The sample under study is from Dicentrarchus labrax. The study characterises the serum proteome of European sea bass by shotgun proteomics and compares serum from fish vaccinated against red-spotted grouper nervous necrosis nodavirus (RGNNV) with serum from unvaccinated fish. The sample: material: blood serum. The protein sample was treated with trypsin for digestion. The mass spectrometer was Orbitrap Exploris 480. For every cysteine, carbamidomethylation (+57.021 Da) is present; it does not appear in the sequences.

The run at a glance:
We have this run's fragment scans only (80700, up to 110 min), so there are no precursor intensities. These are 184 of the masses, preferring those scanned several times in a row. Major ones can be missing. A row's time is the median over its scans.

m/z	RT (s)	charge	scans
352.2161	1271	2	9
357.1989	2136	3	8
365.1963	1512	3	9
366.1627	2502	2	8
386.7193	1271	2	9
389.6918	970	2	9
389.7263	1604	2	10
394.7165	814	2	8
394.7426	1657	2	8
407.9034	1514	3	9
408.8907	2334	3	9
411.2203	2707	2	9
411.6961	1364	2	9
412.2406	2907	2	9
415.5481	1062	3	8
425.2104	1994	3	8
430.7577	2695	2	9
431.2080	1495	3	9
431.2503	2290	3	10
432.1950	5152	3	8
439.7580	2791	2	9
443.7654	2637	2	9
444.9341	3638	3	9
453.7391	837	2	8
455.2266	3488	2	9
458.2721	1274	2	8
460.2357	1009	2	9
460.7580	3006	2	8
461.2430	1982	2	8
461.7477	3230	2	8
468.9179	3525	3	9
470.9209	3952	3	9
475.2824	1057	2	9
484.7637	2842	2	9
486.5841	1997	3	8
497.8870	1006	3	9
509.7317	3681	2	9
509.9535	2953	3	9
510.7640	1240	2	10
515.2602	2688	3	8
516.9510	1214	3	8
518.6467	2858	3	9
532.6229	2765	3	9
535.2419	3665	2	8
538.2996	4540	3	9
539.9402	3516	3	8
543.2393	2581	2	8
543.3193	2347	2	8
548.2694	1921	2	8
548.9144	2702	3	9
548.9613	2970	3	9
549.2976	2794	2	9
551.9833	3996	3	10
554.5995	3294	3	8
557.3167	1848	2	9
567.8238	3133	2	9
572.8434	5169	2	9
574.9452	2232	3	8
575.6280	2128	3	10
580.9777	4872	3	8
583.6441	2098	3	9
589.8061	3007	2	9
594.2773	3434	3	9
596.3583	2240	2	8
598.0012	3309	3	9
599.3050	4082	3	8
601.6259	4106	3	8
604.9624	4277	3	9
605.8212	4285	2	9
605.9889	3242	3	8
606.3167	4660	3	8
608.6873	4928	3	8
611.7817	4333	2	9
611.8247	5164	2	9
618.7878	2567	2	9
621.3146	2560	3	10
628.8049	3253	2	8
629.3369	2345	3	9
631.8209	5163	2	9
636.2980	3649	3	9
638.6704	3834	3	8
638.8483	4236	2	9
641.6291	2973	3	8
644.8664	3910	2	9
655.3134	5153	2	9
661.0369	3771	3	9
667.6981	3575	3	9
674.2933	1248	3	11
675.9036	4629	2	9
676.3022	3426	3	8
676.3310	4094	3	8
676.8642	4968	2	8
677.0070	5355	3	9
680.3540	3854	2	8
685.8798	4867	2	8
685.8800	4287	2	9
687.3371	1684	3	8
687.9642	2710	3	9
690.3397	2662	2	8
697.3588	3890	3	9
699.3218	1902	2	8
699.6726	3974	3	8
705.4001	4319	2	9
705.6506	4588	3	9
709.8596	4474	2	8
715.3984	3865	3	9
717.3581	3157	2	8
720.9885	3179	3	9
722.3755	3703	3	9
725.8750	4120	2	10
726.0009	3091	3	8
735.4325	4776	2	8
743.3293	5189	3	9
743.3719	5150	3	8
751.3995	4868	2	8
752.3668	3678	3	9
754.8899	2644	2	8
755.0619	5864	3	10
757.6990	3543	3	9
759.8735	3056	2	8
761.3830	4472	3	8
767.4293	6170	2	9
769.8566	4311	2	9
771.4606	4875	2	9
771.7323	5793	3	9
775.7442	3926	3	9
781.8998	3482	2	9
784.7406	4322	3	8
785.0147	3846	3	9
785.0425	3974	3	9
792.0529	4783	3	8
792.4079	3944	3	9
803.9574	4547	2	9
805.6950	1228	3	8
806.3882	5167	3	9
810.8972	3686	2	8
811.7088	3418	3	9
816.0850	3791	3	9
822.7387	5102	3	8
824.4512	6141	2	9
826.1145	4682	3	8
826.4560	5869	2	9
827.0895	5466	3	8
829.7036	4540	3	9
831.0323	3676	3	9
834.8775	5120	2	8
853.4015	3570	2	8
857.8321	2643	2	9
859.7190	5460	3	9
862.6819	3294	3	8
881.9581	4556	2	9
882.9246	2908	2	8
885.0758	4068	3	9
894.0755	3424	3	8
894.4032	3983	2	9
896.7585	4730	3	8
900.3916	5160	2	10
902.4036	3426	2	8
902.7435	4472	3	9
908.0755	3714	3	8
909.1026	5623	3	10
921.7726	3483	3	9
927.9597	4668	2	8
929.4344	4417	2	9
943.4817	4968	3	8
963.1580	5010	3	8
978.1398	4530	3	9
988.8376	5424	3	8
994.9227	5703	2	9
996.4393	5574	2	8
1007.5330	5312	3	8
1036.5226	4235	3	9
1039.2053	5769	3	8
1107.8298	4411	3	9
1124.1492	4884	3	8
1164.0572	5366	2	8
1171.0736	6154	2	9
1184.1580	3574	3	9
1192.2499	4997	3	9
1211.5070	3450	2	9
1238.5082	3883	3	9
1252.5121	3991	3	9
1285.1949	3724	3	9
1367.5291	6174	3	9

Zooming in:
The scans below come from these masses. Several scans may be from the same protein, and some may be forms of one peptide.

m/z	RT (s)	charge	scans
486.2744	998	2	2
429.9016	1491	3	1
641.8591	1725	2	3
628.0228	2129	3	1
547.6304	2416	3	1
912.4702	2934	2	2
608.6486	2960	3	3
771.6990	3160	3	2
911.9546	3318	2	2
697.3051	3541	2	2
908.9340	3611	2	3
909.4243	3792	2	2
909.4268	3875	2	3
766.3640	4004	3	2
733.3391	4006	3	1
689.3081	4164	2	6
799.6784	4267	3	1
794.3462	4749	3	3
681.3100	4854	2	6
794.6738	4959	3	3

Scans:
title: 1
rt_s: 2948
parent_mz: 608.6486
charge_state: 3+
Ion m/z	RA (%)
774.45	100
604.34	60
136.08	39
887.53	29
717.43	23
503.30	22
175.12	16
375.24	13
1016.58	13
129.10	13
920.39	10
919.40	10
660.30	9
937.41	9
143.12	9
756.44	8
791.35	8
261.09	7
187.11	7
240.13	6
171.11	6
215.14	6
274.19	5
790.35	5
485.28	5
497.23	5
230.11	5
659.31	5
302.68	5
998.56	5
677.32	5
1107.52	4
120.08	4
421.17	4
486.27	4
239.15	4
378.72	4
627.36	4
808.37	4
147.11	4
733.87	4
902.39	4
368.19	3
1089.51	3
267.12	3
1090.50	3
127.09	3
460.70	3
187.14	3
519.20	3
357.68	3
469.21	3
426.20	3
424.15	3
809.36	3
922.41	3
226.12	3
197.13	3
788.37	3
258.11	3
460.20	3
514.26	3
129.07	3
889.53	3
Peptide candidates:
1. QKQEYMELGLTQTVR | 99%
Assignments: [(175.12, "y1"), (274.19, "y2"), (375.24, "y3"), (503.30, "y4"), (604.34, "y5"), (302.68, "y5++"), (717.43, "y6"), (774.45, "y7"), (887.53, "y8"), (1016.58, "y9"), (514.26, "b4"), (677.32, "b5"), (808.37, "b6"), (937.41, "b7"), (469.21, "b7++"), (1107.52, "b9"), (485.28, "y4-H2O"), (486.27, "y4-NH3"), (756.44, "y7-H2O"), (378.72, "y7-H2O++"), (998.56, "y9-H2O"), (239.15, "b2-H2O"), (240.13, "b2-NH3"), (368.19, "b3-NH3"), (497.23, "b4-NH3"), (659.31, "b5-H2O"), (660.30, "b5-NH3"), (790.35, "b6-H2O"), (791.35, "b6-NH3"), (919.40, "b7-H2O"), (920.39, "b7-NH3"), (460.20, "b7-H2O++"), (460.70, "b7-NH3++"), (1089.51, "b9-H2O"), (1090.50, "b9-NH3"), (143.12, "internal LG-CO"), (171.11, "internal LG"), (187.14, "internal LT-CO"), (197.13, "internal LT-H2O"), (215.14, "internal LT"), (230.11, "internal TQ"), (258.11, "internal QE"), (261.09, "internal ME"), (421.17, "internal QEY"), (424.15, "internal EYM"), (136.08, "imm. Y")]

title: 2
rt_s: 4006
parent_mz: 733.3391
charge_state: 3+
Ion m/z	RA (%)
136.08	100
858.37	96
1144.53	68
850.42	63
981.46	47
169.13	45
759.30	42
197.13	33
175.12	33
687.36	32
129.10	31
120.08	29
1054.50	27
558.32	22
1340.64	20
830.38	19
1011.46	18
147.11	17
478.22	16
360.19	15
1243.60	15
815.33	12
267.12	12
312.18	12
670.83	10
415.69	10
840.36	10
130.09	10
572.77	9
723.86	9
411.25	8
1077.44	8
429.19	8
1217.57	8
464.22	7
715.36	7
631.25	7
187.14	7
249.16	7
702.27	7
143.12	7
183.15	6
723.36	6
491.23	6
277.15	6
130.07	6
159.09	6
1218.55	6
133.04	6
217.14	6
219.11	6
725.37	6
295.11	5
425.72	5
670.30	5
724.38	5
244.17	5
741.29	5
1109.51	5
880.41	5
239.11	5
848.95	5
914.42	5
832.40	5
Peptide candidates:
1. AGYHSDAGVPVYMYEFVHR | 99%
Assignments: [(175.12, "y1"), (312.18, "y2"), (411.25, "y3"), (558.32, "y4"), (687.36, "y5"), (850.42, "y6"), (425.72, "y6++"), (981.46, "y7"), (491.23, "y7++"), (1144.53, "y8"), (572.77, "y8++"), (1243.60, "y9"), (1340.64, "y10"), (670.83, "y10++"), (429.19, "b4"), (631.25, "b6"), (759.30, "b8"), (858.37, "b9"), (478.22, "b10++"), (1054.50, "b11"), (1217.57, "b12"), (741.29, "b8-H2O"), (840.36, "b9-H2O"), (830.38, "a9"), (169.13, "internal VP-CO"), (197.13, "internal VP"), (267.12, "internal YM-CO"), (295.11, "internal YM"), (360.19, "internal PVY"), (120.08, "imm. F"), (136.08, "imm. Y")]

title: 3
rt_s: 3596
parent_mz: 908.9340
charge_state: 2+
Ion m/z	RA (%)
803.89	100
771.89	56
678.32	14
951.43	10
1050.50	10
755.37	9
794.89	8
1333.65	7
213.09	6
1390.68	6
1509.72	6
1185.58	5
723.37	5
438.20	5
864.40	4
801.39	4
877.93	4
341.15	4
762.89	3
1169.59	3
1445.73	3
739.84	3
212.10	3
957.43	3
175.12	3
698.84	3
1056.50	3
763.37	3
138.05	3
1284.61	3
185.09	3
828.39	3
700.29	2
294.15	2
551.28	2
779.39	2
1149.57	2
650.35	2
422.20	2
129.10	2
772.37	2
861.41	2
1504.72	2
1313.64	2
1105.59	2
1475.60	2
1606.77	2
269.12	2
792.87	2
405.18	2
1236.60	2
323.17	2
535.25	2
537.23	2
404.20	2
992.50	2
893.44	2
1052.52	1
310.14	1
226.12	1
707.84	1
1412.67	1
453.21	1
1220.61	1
Peptide candidates:
1. AGSPNGPSVVSWPQYDR | 99%
Assignments: [(175.12, "y1"), (453.21, "y3"), (678.32, "y5"), (864.40, "y6"), (951.43, "y7"), (1050.50, "y8"), (1149.57, "y9"), (1333.65, "y11"), (1390.68, "y12"), (1504.72, "y13"), (801.39, "y14++"), (1236.60, "b13"), (792.87, "y14-NH3++"), (1509.72, "b15-H2O"), (269.12, "internal PNG")]

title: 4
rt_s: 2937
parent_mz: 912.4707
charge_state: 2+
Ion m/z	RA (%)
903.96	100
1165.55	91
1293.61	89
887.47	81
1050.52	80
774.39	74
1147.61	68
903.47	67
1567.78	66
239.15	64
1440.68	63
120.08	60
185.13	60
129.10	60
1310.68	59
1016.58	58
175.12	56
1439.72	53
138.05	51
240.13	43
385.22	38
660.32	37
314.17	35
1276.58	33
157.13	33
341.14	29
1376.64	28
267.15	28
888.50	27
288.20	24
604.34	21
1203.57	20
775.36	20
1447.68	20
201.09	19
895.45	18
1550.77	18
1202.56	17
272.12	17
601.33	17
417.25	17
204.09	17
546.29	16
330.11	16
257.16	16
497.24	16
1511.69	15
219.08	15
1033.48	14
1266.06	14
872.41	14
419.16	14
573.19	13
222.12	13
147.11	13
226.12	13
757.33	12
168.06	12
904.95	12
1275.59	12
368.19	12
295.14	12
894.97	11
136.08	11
The same neutral mass as scan 1, in a different charge state and at about the same time. Shared peaks include that scan's y1, y5 and y9.
Peptide candidates:
1. QKQEYMELGLTQTVR | 99%
Assignments: [(175.12, "y1"), (604.34, "y5"), (1016.58, "y9"), (1147.61, "y10"), (1310.68, "y11"), (1439.72, "y12"), (1567.78, "y13"), (257.16, "b2"), (385.22, "b3"), (1550.77, "b13"), (239.15, "b2-H2O"), (240.13, "b2-NH3"), (368.19, "b3-NH3"), (497.24, "b4-NH3"), (1203.57, "b10-NH3"), (903.47, "prec-H2O++"), (903.96, "prec-NH3++"), (136.08, "imm. Y")]
Further peaks fit a co-eluting peptide: IAEAM[Oxidation]QDYLNNEEIR [z=2] - b2 185.13, y2 288.20, b3 314.17, y3 417.25, y4 546.29, y8 1050.52, y9 1165.55, y10 1293.61, y12 1511.69

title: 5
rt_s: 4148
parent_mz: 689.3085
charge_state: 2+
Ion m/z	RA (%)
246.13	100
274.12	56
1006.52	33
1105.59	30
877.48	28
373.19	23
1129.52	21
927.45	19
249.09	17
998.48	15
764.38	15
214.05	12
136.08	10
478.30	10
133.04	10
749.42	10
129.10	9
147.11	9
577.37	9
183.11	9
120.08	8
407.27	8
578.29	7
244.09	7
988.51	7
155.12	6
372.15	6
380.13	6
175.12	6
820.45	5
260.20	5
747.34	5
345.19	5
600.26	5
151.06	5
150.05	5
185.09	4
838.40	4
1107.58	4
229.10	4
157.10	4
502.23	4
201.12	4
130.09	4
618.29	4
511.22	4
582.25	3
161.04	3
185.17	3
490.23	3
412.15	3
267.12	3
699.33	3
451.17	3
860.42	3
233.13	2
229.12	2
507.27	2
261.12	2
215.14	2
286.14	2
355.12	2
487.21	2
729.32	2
Peptide candidates:
1. TM[Oxidation]MAYWANFAR | 99%
Assignments: [(175.12, "y1"), (507.27, "y4"), (764.38, "y6"), (927.45, "y7"), (998.48, "y8"), (1129.52, "y9"), (249.09, "b2"), (380.13, "b3"), (451.17, "b4"), (185.09, "b2-CH4SO"), (120.08, "imm. F"), (136.08, "imm. Y")]
Further peaks fit a co-eluting peptide: CLVEGAGDVAFIK [z=2] - y1 147.11, y2 260.20, b2 274.12, b3 373.19, y3 407.27, y4 478.30, y5 577.37, y7 749.42, y8 820.45, y9 877.48, y10 1006.52, y11 1105.59

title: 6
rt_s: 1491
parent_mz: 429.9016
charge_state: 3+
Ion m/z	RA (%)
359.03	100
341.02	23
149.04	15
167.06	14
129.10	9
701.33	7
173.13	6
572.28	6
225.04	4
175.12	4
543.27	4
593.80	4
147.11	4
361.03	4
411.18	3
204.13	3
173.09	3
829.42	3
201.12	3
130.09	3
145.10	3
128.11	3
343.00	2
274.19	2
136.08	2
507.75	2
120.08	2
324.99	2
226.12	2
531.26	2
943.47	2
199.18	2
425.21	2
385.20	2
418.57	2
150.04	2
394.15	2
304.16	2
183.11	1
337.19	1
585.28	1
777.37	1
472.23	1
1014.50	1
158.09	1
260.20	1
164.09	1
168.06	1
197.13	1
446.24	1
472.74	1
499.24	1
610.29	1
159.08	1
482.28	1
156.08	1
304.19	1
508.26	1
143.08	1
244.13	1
Peptide candidates:
1. IIGNITKEDER | 50%
2. something else | 50%
Assignments: [(175.12, "y1"), (304.16, "y2"), (777.37, "y6"), (531.26, "y9++"), (158.09, "y1-NH3"), (199.18, "a2")]
Further peaks fit a co-eluting peptide: VTAANKEFSYR [z=3] - b2 201.12, y3 425.21, y4 572.28, y5 701.33, y6 829.42, y7 943.47, y8 1014.50

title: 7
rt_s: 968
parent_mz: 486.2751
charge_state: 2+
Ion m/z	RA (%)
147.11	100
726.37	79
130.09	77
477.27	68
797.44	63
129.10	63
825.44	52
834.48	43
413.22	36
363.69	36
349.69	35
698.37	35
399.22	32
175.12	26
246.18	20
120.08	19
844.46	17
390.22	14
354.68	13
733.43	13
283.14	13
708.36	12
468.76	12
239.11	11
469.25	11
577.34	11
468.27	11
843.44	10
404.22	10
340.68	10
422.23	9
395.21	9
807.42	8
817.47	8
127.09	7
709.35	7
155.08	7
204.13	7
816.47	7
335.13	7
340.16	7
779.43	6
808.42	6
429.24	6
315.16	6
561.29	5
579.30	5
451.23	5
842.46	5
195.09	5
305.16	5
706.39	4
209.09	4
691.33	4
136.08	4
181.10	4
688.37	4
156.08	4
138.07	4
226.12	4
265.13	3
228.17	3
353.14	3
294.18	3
Peptide candidates:
1. HTRPSFVK | 99%
Assignments: [(147.11, "y1"), (246.18, "y2"), (577.34, "y5"), (733.43, "y6"), (834.48, "y7"), (239.11, "b2"), (395.21, "b3"), (579.30, "b5"), (726.37, "b6"), (363.69, "b6++"), (825.44, "b7"), (413.22, "b7++"), (129.10, "y1-H2O"), (130.09, "y1-NH3"), (228.17, "y2-H2O"), (816.47, "y7-H2O"), (561.29, "b5-H2O"), (708.36, "b6-H2O"), (354.68, "b6-H2O++"), (807.42, "b7-H2O"), (808.42, "b7-NH3"), (404.22, "b7-H2O++"), (698.37, "a6"), (797.44, "a7"), (477.27, "prec-H2O++"), (120.08, "imm. F")]

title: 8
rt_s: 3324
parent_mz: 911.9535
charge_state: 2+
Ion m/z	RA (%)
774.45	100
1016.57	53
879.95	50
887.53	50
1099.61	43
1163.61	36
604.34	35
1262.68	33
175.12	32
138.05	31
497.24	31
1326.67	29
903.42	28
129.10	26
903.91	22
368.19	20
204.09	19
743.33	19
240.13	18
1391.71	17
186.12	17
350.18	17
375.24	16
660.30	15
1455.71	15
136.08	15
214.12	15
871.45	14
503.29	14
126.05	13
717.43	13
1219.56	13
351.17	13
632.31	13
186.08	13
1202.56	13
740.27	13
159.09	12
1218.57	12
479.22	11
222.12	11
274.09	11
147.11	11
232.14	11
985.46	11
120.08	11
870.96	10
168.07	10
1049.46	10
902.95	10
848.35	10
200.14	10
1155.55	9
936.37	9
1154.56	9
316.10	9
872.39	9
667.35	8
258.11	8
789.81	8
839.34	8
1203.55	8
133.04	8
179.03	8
Relative to scan 1, this peptide measures about 1.03 Da lighter. Recurring here: scan 1's y1, y3, y4, y5, y6, y7, y8 and y9. Shifted by that mass: scan 1's b7 to 936.37.
Peptide candidates:
1. [Gln->pyro-Glu]-QKQEYM[Oxidation]ELGLTQTVR | 99%
Assignments: [(175.12, "y1"), (375.24, "y3"), (503.29, "y4"), (604.34, "y5"), (717.43, "y6"), (774.45, "y7"), (887.53, "y8"), (1016.57, "y9"), (1163.61, "y10"), (1326.67, "y11"), (1455.71, "y12"), (240.13, "b2"), (368.19, "b3"), (497.24, "b4"), (660.30, "b5"), (936.37, "b7"), (1049.46, "b8"), (1219.56, "b10"), (1099.61, "y10-CH4SO"), (1262.68, "y11-CH4SO"), (1391.71, "y12-CH4SO"), (222.12, "b2-H2O"), (350.18, "b3-H2O"), (351.17, "b3-NH3"), (479.22, "b4-H2O"), (743.33, "b6-CH4SO"), (985.46, "b8-CH4SO"), (632.31, "a5"), (879.95, "prec-CH4SO++"), (902.95, "prec-H2O++"), (258.11, "internal QE"), (136.08, "imm. Y")]

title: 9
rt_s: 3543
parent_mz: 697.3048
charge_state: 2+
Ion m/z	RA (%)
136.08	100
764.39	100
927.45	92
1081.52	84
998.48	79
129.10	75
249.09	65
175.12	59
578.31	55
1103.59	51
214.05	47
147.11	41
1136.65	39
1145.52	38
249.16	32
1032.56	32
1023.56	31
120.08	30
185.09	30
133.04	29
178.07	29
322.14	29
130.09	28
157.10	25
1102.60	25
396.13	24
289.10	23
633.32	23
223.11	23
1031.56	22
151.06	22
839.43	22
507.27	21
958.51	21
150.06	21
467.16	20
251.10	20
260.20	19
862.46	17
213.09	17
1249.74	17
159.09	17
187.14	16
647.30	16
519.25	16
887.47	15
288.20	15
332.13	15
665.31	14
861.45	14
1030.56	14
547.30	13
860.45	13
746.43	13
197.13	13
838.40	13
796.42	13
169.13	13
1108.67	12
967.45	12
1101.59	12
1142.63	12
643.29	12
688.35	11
Relative to scan 5, the neutral mass is about 15.99 Da heavier. The peaks in common include scan 5's b2, y1, y4, y6, y7 and y8. Shifted by that mass: that scan's b3 to 396.13, b4 to 467.16, y9 to 1145.52.
Peptide candidates:
1. TM[Oxidation]M[Oxidation]AYWANFAR | 99%
Assignments: [(175.12, "y1"), (507.27, "y4"), (578.31, "y5"), (764.39, "y6"), (927.45, "y7"), (998.48, "y8"), (1145.52, "y9"), (249.09, "b2"), (396.13, "b3"), (467.16, "b4"), (1081.52, "y9-CH4SO"), (185.09, "b2-CH4SO"), (332.13, "b3-CH4SO"), (665.31, "prec-CH4SO++"), (120.08, "imm. F"), (136.08, "imm. Y"), (159.09, "imm. W")]

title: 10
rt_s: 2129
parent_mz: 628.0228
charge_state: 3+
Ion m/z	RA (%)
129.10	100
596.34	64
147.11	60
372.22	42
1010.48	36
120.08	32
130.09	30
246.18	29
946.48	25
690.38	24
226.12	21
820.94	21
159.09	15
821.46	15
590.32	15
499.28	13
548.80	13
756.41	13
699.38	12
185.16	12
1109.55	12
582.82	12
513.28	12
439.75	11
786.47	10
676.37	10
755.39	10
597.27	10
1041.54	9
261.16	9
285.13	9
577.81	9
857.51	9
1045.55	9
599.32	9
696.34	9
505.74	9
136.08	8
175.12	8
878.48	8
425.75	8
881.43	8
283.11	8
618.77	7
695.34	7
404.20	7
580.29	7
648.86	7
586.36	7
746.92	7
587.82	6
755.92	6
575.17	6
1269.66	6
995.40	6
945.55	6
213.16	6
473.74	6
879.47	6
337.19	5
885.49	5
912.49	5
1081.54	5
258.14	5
Peptide candidates:
1. LKEDRVHFATVTLPQK | 99%
Assignments: [(147.11, "y1"), (372.22, "y3"), (586.36, "y5"), (786.47, "y7"), (857.51, "y8"), (756.41, "y13++"), (820.94, "y14++"), (878.48, "b7"), (439.75, "b7++"), (513.28, "b8++"), (548.80, "b9++"), (599.32, "b10++"), (648.86, "b11++"), (699.38, "b12++"), (755.92, "b13++"), (129.10, "y1-H2O"), (130.09, "y1-NH3"), (258.14, "y2-NH3"), (590.32, "b10-H2O++"), (690.38, "b12-H2O++"), (746.92, "b13-H2O++"), (120.08, "imm. F")]
Further peaks fit a co-eluting peptide: M[Oxidation]YLRPGFEVK [z=2] - y2 246.18, b4 580.29, y6 676.37, y8 945.55, b8 1010.48, b9 1109.55

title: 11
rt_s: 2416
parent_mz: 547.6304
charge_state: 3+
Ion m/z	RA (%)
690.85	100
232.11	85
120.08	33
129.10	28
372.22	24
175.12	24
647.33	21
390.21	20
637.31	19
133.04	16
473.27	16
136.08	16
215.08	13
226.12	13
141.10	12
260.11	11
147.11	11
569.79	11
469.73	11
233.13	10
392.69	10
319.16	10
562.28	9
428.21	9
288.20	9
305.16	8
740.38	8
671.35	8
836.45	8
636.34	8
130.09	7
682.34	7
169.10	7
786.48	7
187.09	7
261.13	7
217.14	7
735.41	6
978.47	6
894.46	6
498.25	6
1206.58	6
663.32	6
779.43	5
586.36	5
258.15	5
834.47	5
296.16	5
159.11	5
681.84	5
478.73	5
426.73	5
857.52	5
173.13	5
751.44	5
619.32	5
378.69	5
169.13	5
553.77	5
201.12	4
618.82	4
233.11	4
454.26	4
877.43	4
Against scan 10, the neutral mass is about 241.18 Da lighter. Shared peaks include scan 10's y1, y3, y5, y7 and y8. Shifted by that mass, divided by the ion's charge: that scan's b7 to 637.31 (b5 here), b7++ to 319.16 (b5++ here), b8++ to 392.69 (b6++ here), b9++ to 428.21 (b7++ here), b10++ to 478.73 (b8++ here).
Peptide candidates:
1. EDRVHFATVTLPQK | 98%
Assignments: [(147.11, "y1"), (372.22, "y3"), (586.36, "y5"), (786.48, "y7"), (857.52, "y8"), (637.31, "b5"), (319.16, "b5++"), (392.69, "b6++"), (428.21, "b7++"), (478.73, "b8++"), (129.10, "y1-H2O"), (130.09, "y1-NH3"), (258.15, "y2-NH3"), (469.73, "b8-H2O++"), (569.79, "b10-H2O++"), (120.08, "imm. F")]

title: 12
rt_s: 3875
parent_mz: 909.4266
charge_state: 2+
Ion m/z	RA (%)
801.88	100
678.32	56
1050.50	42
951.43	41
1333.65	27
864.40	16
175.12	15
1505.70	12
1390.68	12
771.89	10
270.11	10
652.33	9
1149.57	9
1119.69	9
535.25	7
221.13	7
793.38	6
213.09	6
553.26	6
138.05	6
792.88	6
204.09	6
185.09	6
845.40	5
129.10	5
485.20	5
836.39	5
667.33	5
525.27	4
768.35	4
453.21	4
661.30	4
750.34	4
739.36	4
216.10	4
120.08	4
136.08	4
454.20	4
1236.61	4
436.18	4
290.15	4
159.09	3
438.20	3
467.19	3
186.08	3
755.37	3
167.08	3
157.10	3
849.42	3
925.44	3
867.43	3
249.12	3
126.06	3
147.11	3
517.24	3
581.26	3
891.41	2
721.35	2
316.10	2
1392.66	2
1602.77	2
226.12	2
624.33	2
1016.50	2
Relative to scan 3, the neutral mass is about 0.99 Da heavier. Shared peaks include scan 3's y3, y5, y6, y7, y8, y9, y11 and y12. Shifted by that mass, divided by the ion's charge: scan 3's y13 to 1505.70, y14++ to 801.88.
Peptide candidates:
1. AGSPN[Deamidated]GPSVVSWPQYDR | 99%
Assignments: [(175.12, "y1"), (290.15, "y2"), (453.21, "y3"), (678.32, "y5"), (864.40, "y6"), (951.43, "y7"), (1050.50, "y8"), (1149.57, "y9"), (1236.61, "y10"), (1333.65, "y11"), (667.33, "y11++"), (1390.68, "y12"), (1505.70, "y13"), (1602.77, "y14"), (801.88, "y14++"), (845.40, "y15++"), (216.10, "b3"), (485.20, "b6"), (768.35, "b9"), (867.43, "b10"), (436.18, "y3-NH3"), (661.30, "y5-NH3"), (517.24, "y8-NH3++"), (792.88, "y14-H2O++"), (836.39, "y15-H2O++"), (467.19, "b6-H2O"), (750.34, "b9-H2O"), (849.42, "b10-H2O"), (157.10, "internal SP-CO"), (167.08, "internal SP-H2O"), (185.09, "internal SP"), (213.09, "internal PN[Deamidated]"), (226.12, "internal PQ"), (270.11, "internal PN[Deamidated]G"), (454.20, "internal PN[Deamidated]GPS"), (553.26, "internal PN[Deamidated]GPSV"), (136.08, "imm. Y"), (159.09, "imm. W"), (793.38, "y14-H2O++ isotope")]

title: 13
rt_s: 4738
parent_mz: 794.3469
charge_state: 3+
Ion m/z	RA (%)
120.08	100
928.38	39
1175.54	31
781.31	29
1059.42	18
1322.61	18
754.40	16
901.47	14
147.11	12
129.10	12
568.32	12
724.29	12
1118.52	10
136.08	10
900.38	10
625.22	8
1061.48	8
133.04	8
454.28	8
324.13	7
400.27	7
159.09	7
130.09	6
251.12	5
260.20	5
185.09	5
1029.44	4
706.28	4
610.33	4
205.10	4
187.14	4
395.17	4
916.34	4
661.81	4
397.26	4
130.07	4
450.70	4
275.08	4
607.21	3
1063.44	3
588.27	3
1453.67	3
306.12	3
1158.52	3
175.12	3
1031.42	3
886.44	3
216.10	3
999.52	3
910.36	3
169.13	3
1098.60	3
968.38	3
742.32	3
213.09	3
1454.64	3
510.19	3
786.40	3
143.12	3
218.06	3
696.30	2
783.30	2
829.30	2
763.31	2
Peptide candidates:
1. ADHADDVGFMFGGCFWNGHIK | 99%
Assignments: [(147.11, "y1"), (260.20, "y2"), (397.26, "y3"), (454.28, "y4"), (568.32, "y5"), (754.40, "y6"), (901.47, "y7"), (1118.52, "y9"), (1175.54, "y10"), (588.27, "y10++"), (1322.61, "y11"), (661.81, "y11++"), (1453.67, "y12"), (1029.44, "y18++"), (324.13, "b3"), (395.17, "b4"), (510.19, "b5"), (625.22, "b6"), (724.29, "b7"), (781.31, "b8"), (928.38, "b9"), (1059.42, "b10"), (129.10, "y1-H2O"), (130.09, "y1-NH3"), (1158.52, "y10-NH3"), (306.12, "b3-H2O"), (607.21, "b6-H2O"), (706.28, "b7-H2O"), (910.36, "b9-H2O"), (900.38, "a9"), (1031.42, "a10"), (205.10, "internal GF"), (218.06, "internal GC"), (275.08, "internal GGC"), (120.08, "imm. F"), (133.04, "imm. C(cam)"), (159.09, "imm. W")]

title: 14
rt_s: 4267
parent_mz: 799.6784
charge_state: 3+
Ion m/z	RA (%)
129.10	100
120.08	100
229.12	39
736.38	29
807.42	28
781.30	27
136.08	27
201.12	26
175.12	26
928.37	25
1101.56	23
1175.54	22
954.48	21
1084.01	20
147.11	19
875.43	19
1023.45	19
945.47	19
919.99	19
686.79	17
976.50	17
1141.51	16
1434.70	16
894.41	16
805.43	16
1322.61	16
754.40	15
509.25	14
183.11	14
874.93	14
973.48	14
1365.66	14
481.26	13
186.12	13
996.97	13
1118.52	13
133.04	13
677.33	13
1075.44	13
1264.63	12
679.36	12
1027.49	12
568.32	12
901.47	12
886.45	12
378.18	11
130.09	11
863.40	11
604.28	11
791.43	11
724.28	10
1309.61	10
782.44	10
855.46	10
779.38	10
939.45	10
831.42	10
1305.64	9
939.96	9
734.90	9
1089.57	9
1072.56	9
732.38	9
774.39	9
Against scan 13, the neutral mass is about 15.99 Da heavier. The peaks in common include scan 13's b9, y1, y5, y6, y7, y9, y10 and y11.
Peptide candidates:
1. ADHADDVGFM[Oxidation]FGGCFWNGHIK | 99%
Assignments: [(147.11, "y1"), (568.32, "y5"), (754.40, "y6"), (901.47, "y7"), (1118.52, "y9"), (1175.54, "y10"), (1322.61, "y11"), (724.28, "b7"), (781.30, "b8"), (928.37, "b9"), (129.10, "y1-H2O"), (130.09, "y1-NH3"), (120.08, "imm. F"), (133.04, "imm. C(cam)")]

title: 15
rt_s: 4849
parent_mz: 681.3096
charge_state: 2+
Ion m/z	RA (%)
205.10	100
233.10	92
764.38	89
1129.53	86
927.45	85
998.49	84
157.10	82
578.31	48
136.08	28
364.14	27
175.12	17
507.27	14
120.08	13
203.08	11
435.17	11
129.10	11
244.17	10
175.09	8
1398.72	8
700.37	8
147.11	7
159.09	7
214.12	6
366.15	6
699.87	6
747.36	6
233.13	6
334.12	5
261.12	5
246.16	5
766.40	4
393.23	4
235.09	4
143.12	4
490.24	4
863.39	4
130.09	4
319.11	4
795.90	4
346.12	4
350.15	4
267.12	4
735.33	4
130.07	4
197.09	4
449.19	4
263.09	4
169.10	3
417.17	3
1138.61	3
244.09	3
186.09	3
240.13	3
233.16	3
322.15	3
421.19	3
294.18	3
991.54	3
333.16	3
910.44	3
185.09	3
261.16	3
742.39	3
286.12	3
Against scan 5, this peptide measures about 16.00 Da lighter. Recurring here: that scan's y1, y4, y6, y7, y8 and y9. Moved by the same mass: that scan's b2 to 233.10, b3 to 364.14, b4 to 435.17.
Peptide candidates:
1. TMMAYWANFAR | 99%
Assignments: [(175.12, "y1"), (246.16, "y2"), (393.23, "y3"), (507.27, "y4"), (578.31, "y5"), (764.38, "y6"), (927.45, "y7"), (998.49, "y8"), (1129.53, "y9"), (233.10, "b2"), (364.14, "b3"), (435.17, "b4"), (490.24, "y4-NH3"), (747.36, "y6-NH3"), (346.12, "b3-H2O"), (417.17, "b4-H2O"), (205.10, "a2"), (175.09, "internal MA-CO"), (186.09, "internal AN"), (203.08, "internal MA"), (263.09, "internal MM"), (322.15, "internal YW-CO"), (333.16, "internal ANF"), (334.12, "internal MMA"), (350.15, "internal YW"), (366.15, "internal MAY"), (421.19, "internal AYW"), (120.08, "imm. F"), (136.08, "imm. Y"), (159.09, "imm. W")]

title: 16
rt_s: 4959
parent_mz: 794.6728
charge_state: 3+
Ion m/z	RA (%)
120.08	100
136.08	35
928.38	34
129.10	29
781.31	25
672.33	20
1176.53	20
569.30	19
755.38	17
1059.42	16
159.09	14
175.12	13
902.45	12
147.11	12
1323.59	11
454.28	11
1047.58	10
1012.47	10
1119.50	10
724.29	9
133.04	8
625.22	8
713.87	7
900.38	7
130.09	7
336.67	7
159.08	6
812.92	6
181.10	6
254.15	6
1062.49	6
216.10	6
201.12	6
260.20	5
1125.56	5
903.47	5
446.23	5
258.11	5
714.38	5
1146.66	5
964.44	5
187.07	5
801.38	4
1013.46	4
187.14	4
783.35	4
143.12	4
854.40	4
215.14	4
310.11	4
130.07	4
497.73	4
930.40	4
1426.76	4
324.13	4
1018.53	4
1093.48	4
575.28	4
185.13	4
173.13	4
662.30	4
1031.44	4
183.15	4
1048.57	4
Against scan 13, the neutral mass is about 0.98 Da heavier. Recurring here: that scan's b6, b7, b8, b9, b10, y1, y2 and y4. Shifted by that mass: that scan's y5 to 569.30, y6 to 755.38, y7 to 902.45, y9 to 1119.50, y10 to 1176.53.
Peptide candidates:
1. ADHADDVGFMFGGCFWN[Deamidated]GHIK | 99%
Assignments: [(147.11, "y1"), (260.20, "y2"), (454.28, "y4"), (569.30, "y5"), (755.38, "y6"), (902.45, "y7"), (1062.49, "y8"), (1119.50, "y9"), (1176.53, "y10"), (1323.59, "y11"), (662.30, "y11++"), (187.07, "b2"), (324.13, "b3"), (625.22, "b6"), (724.29, "b7"), (781.31, "b8"), (928.38, "b9"), (1059.42, "b10"), (129.10, "y1-H2O"), (130.09, "y1-NH3"), (159.08, "a2"), (310.11, "internal N[Deamidated]GH"), (120.08, "imm. F"), (133.04, "imm. C(cam)"), (159.09, "imm. W")]

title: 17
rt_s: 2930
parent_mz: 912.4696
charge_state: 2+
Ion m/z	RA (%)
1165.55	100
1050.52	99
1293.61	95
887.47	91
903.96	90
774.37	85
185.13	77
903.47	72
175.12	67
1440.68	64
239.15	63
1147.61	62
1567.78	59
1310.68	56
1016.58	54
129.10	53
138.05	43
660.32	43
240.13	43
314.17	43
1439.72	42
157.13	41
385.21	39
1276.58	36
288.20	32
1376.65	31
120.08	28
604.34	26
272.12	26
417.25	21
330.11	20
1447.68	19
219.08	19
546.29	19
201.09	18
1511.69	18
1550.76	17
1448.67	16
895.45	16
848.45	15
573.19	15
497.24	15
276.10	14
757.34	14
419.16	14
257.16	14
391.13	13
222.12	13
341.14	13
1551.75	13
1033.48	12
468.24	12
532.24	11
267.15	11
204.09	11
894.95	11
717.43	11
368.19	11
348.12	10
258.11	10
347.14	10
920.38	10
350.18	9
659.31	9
The same neutral mass as scan 1, at another charge and at about the same time. The peaks in common include scan 1's y1, y5, y6 and y9.
Peptide candidates:
1. QKQEYMELGLTQTVR | 99%
Assignments: [(175.12, "y1"), (604.34, "y5"), (717.43, "y6"), (1016.58, "y9"), (1147.61, "y10"), (1310.68, "y11"), (1439.72, "y12"), (1567.78, "y13"), (257.16, "b2"), (385.21, "b3"), (1550.76, "b13"), (239.15, "b2-H2O"), (240.13, "b2-NH3"), (368.19, "b3-NH3"), (497.24, "b4-NH3"), (659.31, "b5-H2O"), (920.38, "b7-NH3"), (1033.48, "b8-NH3"), (903.47, "prec-H2O++"), (903.96, "prec-NH3++")]
Further peaks fit a co-eluting peptide: IAEAM[Oxidation]QDYLNNEEIR [z=2] - b2 185.13, y2 288.20, b3 314.17, y3 417.25, b5 532.24, y4 546.29, y8 1050.52, y9 1165.55, y10 1293.61, y12 1511.69

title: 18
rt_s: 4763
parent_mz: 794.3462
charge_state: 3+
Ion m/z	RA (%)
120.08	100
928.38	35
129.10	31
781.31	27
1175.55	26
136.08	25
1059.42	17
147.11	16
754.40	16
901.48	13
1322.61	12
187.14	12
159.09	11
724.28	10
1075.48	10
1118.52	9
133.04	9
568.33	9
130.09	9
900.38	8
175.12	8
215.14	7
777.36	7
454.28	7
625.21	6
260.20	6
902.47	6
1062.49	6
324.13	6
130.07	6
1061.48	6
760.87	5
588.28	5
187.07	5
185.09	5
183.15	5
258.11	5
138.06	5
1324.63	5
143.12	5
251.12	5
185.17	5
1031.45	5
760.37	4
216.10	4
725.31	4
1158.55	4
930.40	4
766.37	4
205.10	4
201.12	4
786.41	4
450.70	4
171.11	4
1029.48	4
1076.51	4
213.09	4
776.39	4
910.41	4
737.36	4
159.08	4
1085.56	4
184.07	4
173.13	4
Same precursor as scan 13 and at about the same time. Shared peaks include that scan's y4, y5, y6, y7, y9, y10, y10++ and y11.
Peptide candidates:
1. ADHADDVGFMFGGCFWNGHIK | 99%
Assignments: [(147.11, "y1"), (260.20, "y2"), (454.28, "y4"), (568.33, "y5"), (754.40, "y6"), (901.48, "y7"), (1118.52, "y9"), (1175.55, "y10"), (588.28, "y10++"), (1322.61, "y11"), (187.07, "b2"), (324.13, "b3"), (625.21, "b6"), (724.28, "b7"), (781.31, "b8"), (928.38, "b9"), (1059.42, "b10"), (129.10, "y1-H2O"), (130.09, "y1-NH3"), (737.36, "y6-NH3"), (159.08, "a2"), (205.10, "internal GF"), (120.08, "imm. F"), (133.04, "imm. C(cam)"), (159.09, "imm. W")]

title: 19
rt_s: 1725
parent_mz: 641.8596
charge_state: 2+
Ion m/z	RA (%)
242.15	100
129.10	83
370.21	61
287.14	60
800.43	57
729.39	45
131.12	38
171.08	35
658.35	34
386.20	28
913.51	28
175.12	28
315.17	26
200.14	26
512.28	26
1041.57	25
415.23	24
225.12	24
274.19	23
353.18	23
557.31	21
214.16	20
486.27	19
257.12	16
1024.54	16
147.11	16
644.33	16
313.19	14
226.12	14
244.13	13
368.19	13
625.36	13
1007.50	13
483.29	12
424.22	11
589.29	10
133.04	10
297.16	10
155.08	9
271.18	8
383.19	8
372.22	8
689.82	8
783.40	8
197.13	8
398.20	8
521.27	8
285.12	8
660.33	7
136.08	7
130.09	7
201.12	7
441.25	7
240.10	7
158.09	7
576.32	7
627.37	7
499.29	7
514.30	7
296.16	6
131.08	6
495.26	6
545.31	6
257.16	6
Peptide candidates:
1. LQQLAATAAKPGN | 99%
Assignments: [(287.14, "y3"), (415.23, "y4"), (486.27, "y5"), (557.31, "y6"), (658.35, "y7"), (729.39, "y8"), (800.43, "y9"), (913.51, "y10"), (1041.57, "y11"), (242.15, "b2"), (370.21, "b3"), (483.29, "b4"), (625.36, "b6"), (783.40, "y9-NH3"), (1024.54, "y11-NH3"), (512.28, "y11-H2O++"), (576.32, "y12-H2O++"), (225.12, "b2-NH3"), (353.18, "b3-NH3"), (214.16, "a2"), (155.08, "internal PG"), (200.14, "internal AK"), (226.12, "internal AAT-H2O"), (244.13, "internal AAT"), (257.12, "internal QQ"), (271.18, "internal AAK"), (313.19, "internal QLA"), (315.17, "internal AATA"), (372.22, "internal TAAK"), (441.25, "internal QQLA")]

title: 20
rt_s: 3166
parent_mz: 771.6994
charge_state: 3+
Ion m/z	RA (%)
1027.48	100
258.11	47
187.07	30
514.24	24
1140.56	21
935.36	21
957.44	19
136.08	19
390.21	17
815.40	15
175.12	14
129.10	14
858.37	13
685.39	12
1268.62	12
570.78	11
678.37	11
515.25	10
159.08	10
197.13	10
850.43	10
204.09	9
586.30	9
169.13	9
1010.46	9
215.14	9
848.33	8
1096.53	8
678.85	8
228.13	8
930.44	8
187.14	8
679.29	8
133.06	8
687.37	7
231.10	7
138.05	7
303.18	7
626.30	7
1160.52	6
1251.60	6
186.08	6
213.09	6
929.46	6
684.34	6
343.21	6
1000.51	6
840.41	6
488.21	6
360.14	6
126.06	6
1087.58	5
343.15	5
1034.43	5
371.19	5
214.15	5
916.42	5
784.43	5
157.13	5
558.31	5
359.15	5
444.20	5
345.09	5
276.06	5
Against scan 2, the neutral mass is about 115.08 Da heavier. Shared peaks include that scan's y1, y4 and y6.
Peptide candidates:
1. VAGYHSDAGVPVYM[Oxidation]YEFVHR | 90%
Assignments: [(175.12, "y1"), (558.31, "y4"), (850.43, "y6"), (1160.52, "y8"), (228.13, "b3"), (858.37, "b9"), (957.44, "b10"), (1096.53, "y8-CH4SO"), (136.08, "imm. Y")]

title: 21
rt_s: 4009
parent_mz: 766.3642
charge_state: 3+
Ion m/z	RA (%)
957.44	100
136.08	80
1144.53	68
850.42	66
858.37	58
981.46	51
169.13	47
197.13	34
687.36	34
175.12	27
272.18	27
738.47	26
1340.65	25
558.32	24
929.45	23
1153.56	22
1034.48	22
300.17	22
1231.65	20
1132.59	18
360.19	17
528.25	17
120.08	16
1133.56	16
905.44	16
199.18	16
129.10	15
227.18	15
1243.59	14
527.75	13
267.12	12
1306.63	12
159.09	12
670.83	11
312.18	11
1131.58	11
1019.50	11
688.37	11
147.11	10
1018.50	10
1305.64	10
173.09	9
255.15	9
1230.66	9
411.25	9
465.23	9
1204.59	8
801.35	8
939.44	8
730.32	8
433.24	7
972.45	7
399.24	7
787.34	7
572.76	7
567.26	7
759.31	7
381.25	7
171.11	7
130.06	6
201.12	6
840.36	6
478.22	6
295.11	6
Relative to scan 20, the neutral mass is about 16.01 Da lighter. The peaks in common include scan 20's b9, b10, y1, y4 and y6. Moved by the same mass: scan 20's y8 to 1144.53.
Peptide candidates:
1. VAGYHSDAGVPVYMYEFVHR | 99%
Assignments: [(175.12, "y1"), (312.18, "y2"), (411.25, "y3"), (558.32, "y4"), (687.36, "y5"), (850.42, "y6"), (981.46, "y7"), (1144.53, "y8"), (572.76, "y8++"), (1243.59, "y9"), (1340.65, "y10"), (670.83, "y10++"), (171.11, "b2"), (528.25, "b5"), (730.32, "b7"), (801.35, "b8"), (858.37, "b9"), (957.44, "b10"), (527.75, "b11++"), (1153.56, "b12"), (840.36, "b9-H2O"), (939.44, "b10-H2O"), (929.45, "a10"), (169.13, "internal VP-CO"), (197.13, "internal VP"), (267.12, "internal YM-CO"), (295.11, "internal YM"), (360.19, "internal PVY"), (120.08, "imm. F"), (136.08, "imm. Y")]

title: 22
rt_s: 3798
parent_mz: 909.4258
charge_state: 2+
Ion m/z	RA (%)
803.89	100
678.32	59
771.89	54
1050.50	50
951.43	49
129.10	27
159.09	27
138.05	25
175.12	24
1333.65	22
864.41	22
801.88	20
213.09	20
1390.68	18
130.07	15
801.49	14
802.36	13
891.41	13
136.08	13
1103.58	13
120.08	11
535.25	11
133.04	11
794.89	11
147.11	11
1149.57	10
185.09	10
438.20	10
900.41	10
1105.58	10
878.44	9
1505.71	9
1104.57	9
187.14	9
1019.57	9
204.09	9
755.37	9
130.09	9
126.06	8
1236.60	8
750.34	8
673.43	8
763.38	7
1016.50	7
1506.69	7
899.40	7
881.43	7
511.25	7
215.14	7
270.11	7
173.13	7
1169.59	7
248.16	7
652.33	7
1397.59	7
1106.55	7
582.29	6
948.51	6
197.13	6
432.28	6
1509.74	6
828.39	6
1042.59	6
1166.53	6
The same precursor as scan 12. Recurring here: scan 12's y7, y8, y9, y10, y11, y12, y13 and y14++.
Peptide candidates:
1. AGSPN[Deamidated]GPSVVSWPQYDR | 99%
Assignments: [(175.12, "y1"), (678.32, "y5"), (864.41, "y6"), (951.43, "y7"), (1050.50, "y8"), (1149.57, "y9"), (1236.60, "y10"), (1333.65, "y11"), (1390.68, "y12"), (1505.71, "y13"), (801.88, "y14++"), (750.34, "b9-H2O"), (270.11, "internal PN[Deamidated]G"), (136.08, "imm. Y"), (159.09, "imm. W")]

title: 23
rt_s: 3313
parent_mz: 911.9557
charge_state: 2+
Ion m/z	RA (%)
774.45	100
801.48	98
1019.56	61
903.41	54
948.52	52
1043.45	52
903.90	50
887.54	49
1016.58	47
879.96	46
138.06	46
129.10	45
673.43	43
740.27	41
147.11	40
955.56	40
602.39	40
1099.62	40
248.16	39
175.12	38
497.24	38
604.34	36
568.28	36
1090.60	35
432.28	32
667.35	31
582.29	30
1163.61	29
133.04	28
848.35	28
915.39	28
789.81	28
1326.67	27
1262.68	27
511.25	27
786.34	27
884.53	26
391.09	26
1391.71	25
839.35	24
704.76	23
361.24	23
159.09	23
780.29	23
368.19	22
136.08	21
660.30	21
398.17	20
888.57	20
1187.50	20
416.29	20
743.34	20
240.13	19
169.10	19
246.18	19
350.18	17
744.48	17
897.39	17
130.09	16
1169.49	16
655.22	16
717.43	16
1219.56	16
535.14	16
Same precursor as scan 8 and at about the same time. The peaks in common include scan 8's y1, y5, y6, y7, y8, y9, y10 and y11.
Peptide candidates:
1. [Gln->pyro-Glu]-QKQEYM[Oxidation]ELGLTQTVR | 99%
Assignments: [(175.12, "y1"), (604.34, "y5"), (717.43, "y6"), (774.45, "y7"), (887.54, "y8"), (1016.58, "y9"), (1163.61, "y10"), (1326.67, "y11"), (240.13, "b2"), (368.19, "b3"), (497.24, "b4"), (660.30, "b5"), (1219.56, "b10"), (1099.62, "y10-CH4SO"), (1262.68, "y11-CH4SO"), (1391.71, "y12-CH4SO"), (350.18, "b3-H2O"), (743.34, "b6-CH4SO"), (879.96, "prec-CH4SO++"), (136.08, "imm. Y")]

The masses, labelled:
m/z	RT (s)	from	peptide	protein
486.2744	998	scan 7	HTRPSFVK	ces3
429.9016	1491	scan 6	IIGNITKEDER (only a guess)	ces3, if the peptide is right
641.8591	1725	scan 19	LQQLAATAAKPGN	ces3
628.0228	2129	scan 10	LKEDRVHFATVTLPQK	ces3
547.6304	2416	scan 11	EDRVHFATVTLPQK	ces3
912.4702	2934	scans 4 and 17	QKQEYMELGLTQTVR	ces3
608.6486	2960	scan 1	QKQEYMELGLTQTVR	ces3
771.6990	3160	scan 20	VAGYHSDAGVPVYM[Oxidation]YEFVHR	ces3
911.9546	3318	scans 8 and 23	[Gln->pyro-Glu]-QKQEYM[Oxidation]ELGLTQTVR	ces3
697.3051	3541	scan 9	TM[Oxidation]M[Oxidation]AYWANFAR	ces3
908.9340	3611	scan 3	AGSPNGPSVVSWPQYDR	ces3
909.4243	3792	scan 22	AGSPN[Deamidated]GPSVVSWPQYDR	ces3
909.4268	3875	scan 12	AGSPN[Deamidated]GPSVVSWPQYDR	ces3
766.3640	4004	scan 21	VAGYHSDAGVPVYMYEFVHR	ces3
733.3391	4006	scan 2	AGYHSDAGVPVYMYEFVHR	ces3
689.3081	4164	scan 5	TM[Oxidation]MAYWANFAR	ces3
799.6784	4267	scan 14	ADHADDVGFM[Oxidation]FGGCFWNGHIK	ces3
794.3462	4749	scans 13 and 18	ADHADDVGFMFGGCFWNGHIK	ces3
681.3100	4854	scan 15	TMMAYWANFAR	ces3
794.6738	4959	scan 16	ADHADDVGFMFGGCFWN[Deamidated]GHIK	ces3

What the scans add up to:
- Scans 1, 2, 3, 4, 5, 7, 8, 9, 10, 11, 12, 13, 14, 15, 16, 17, 18, 19, 20, 21, 22 and 23: 10 peptides of Carboxylic ester hydrolase (ces3, A0A8C4HKP1). These scans cover residues 417-436, 442-470, 485-527 and 530-558 of its 558 residues. Scan 6 may belong here too.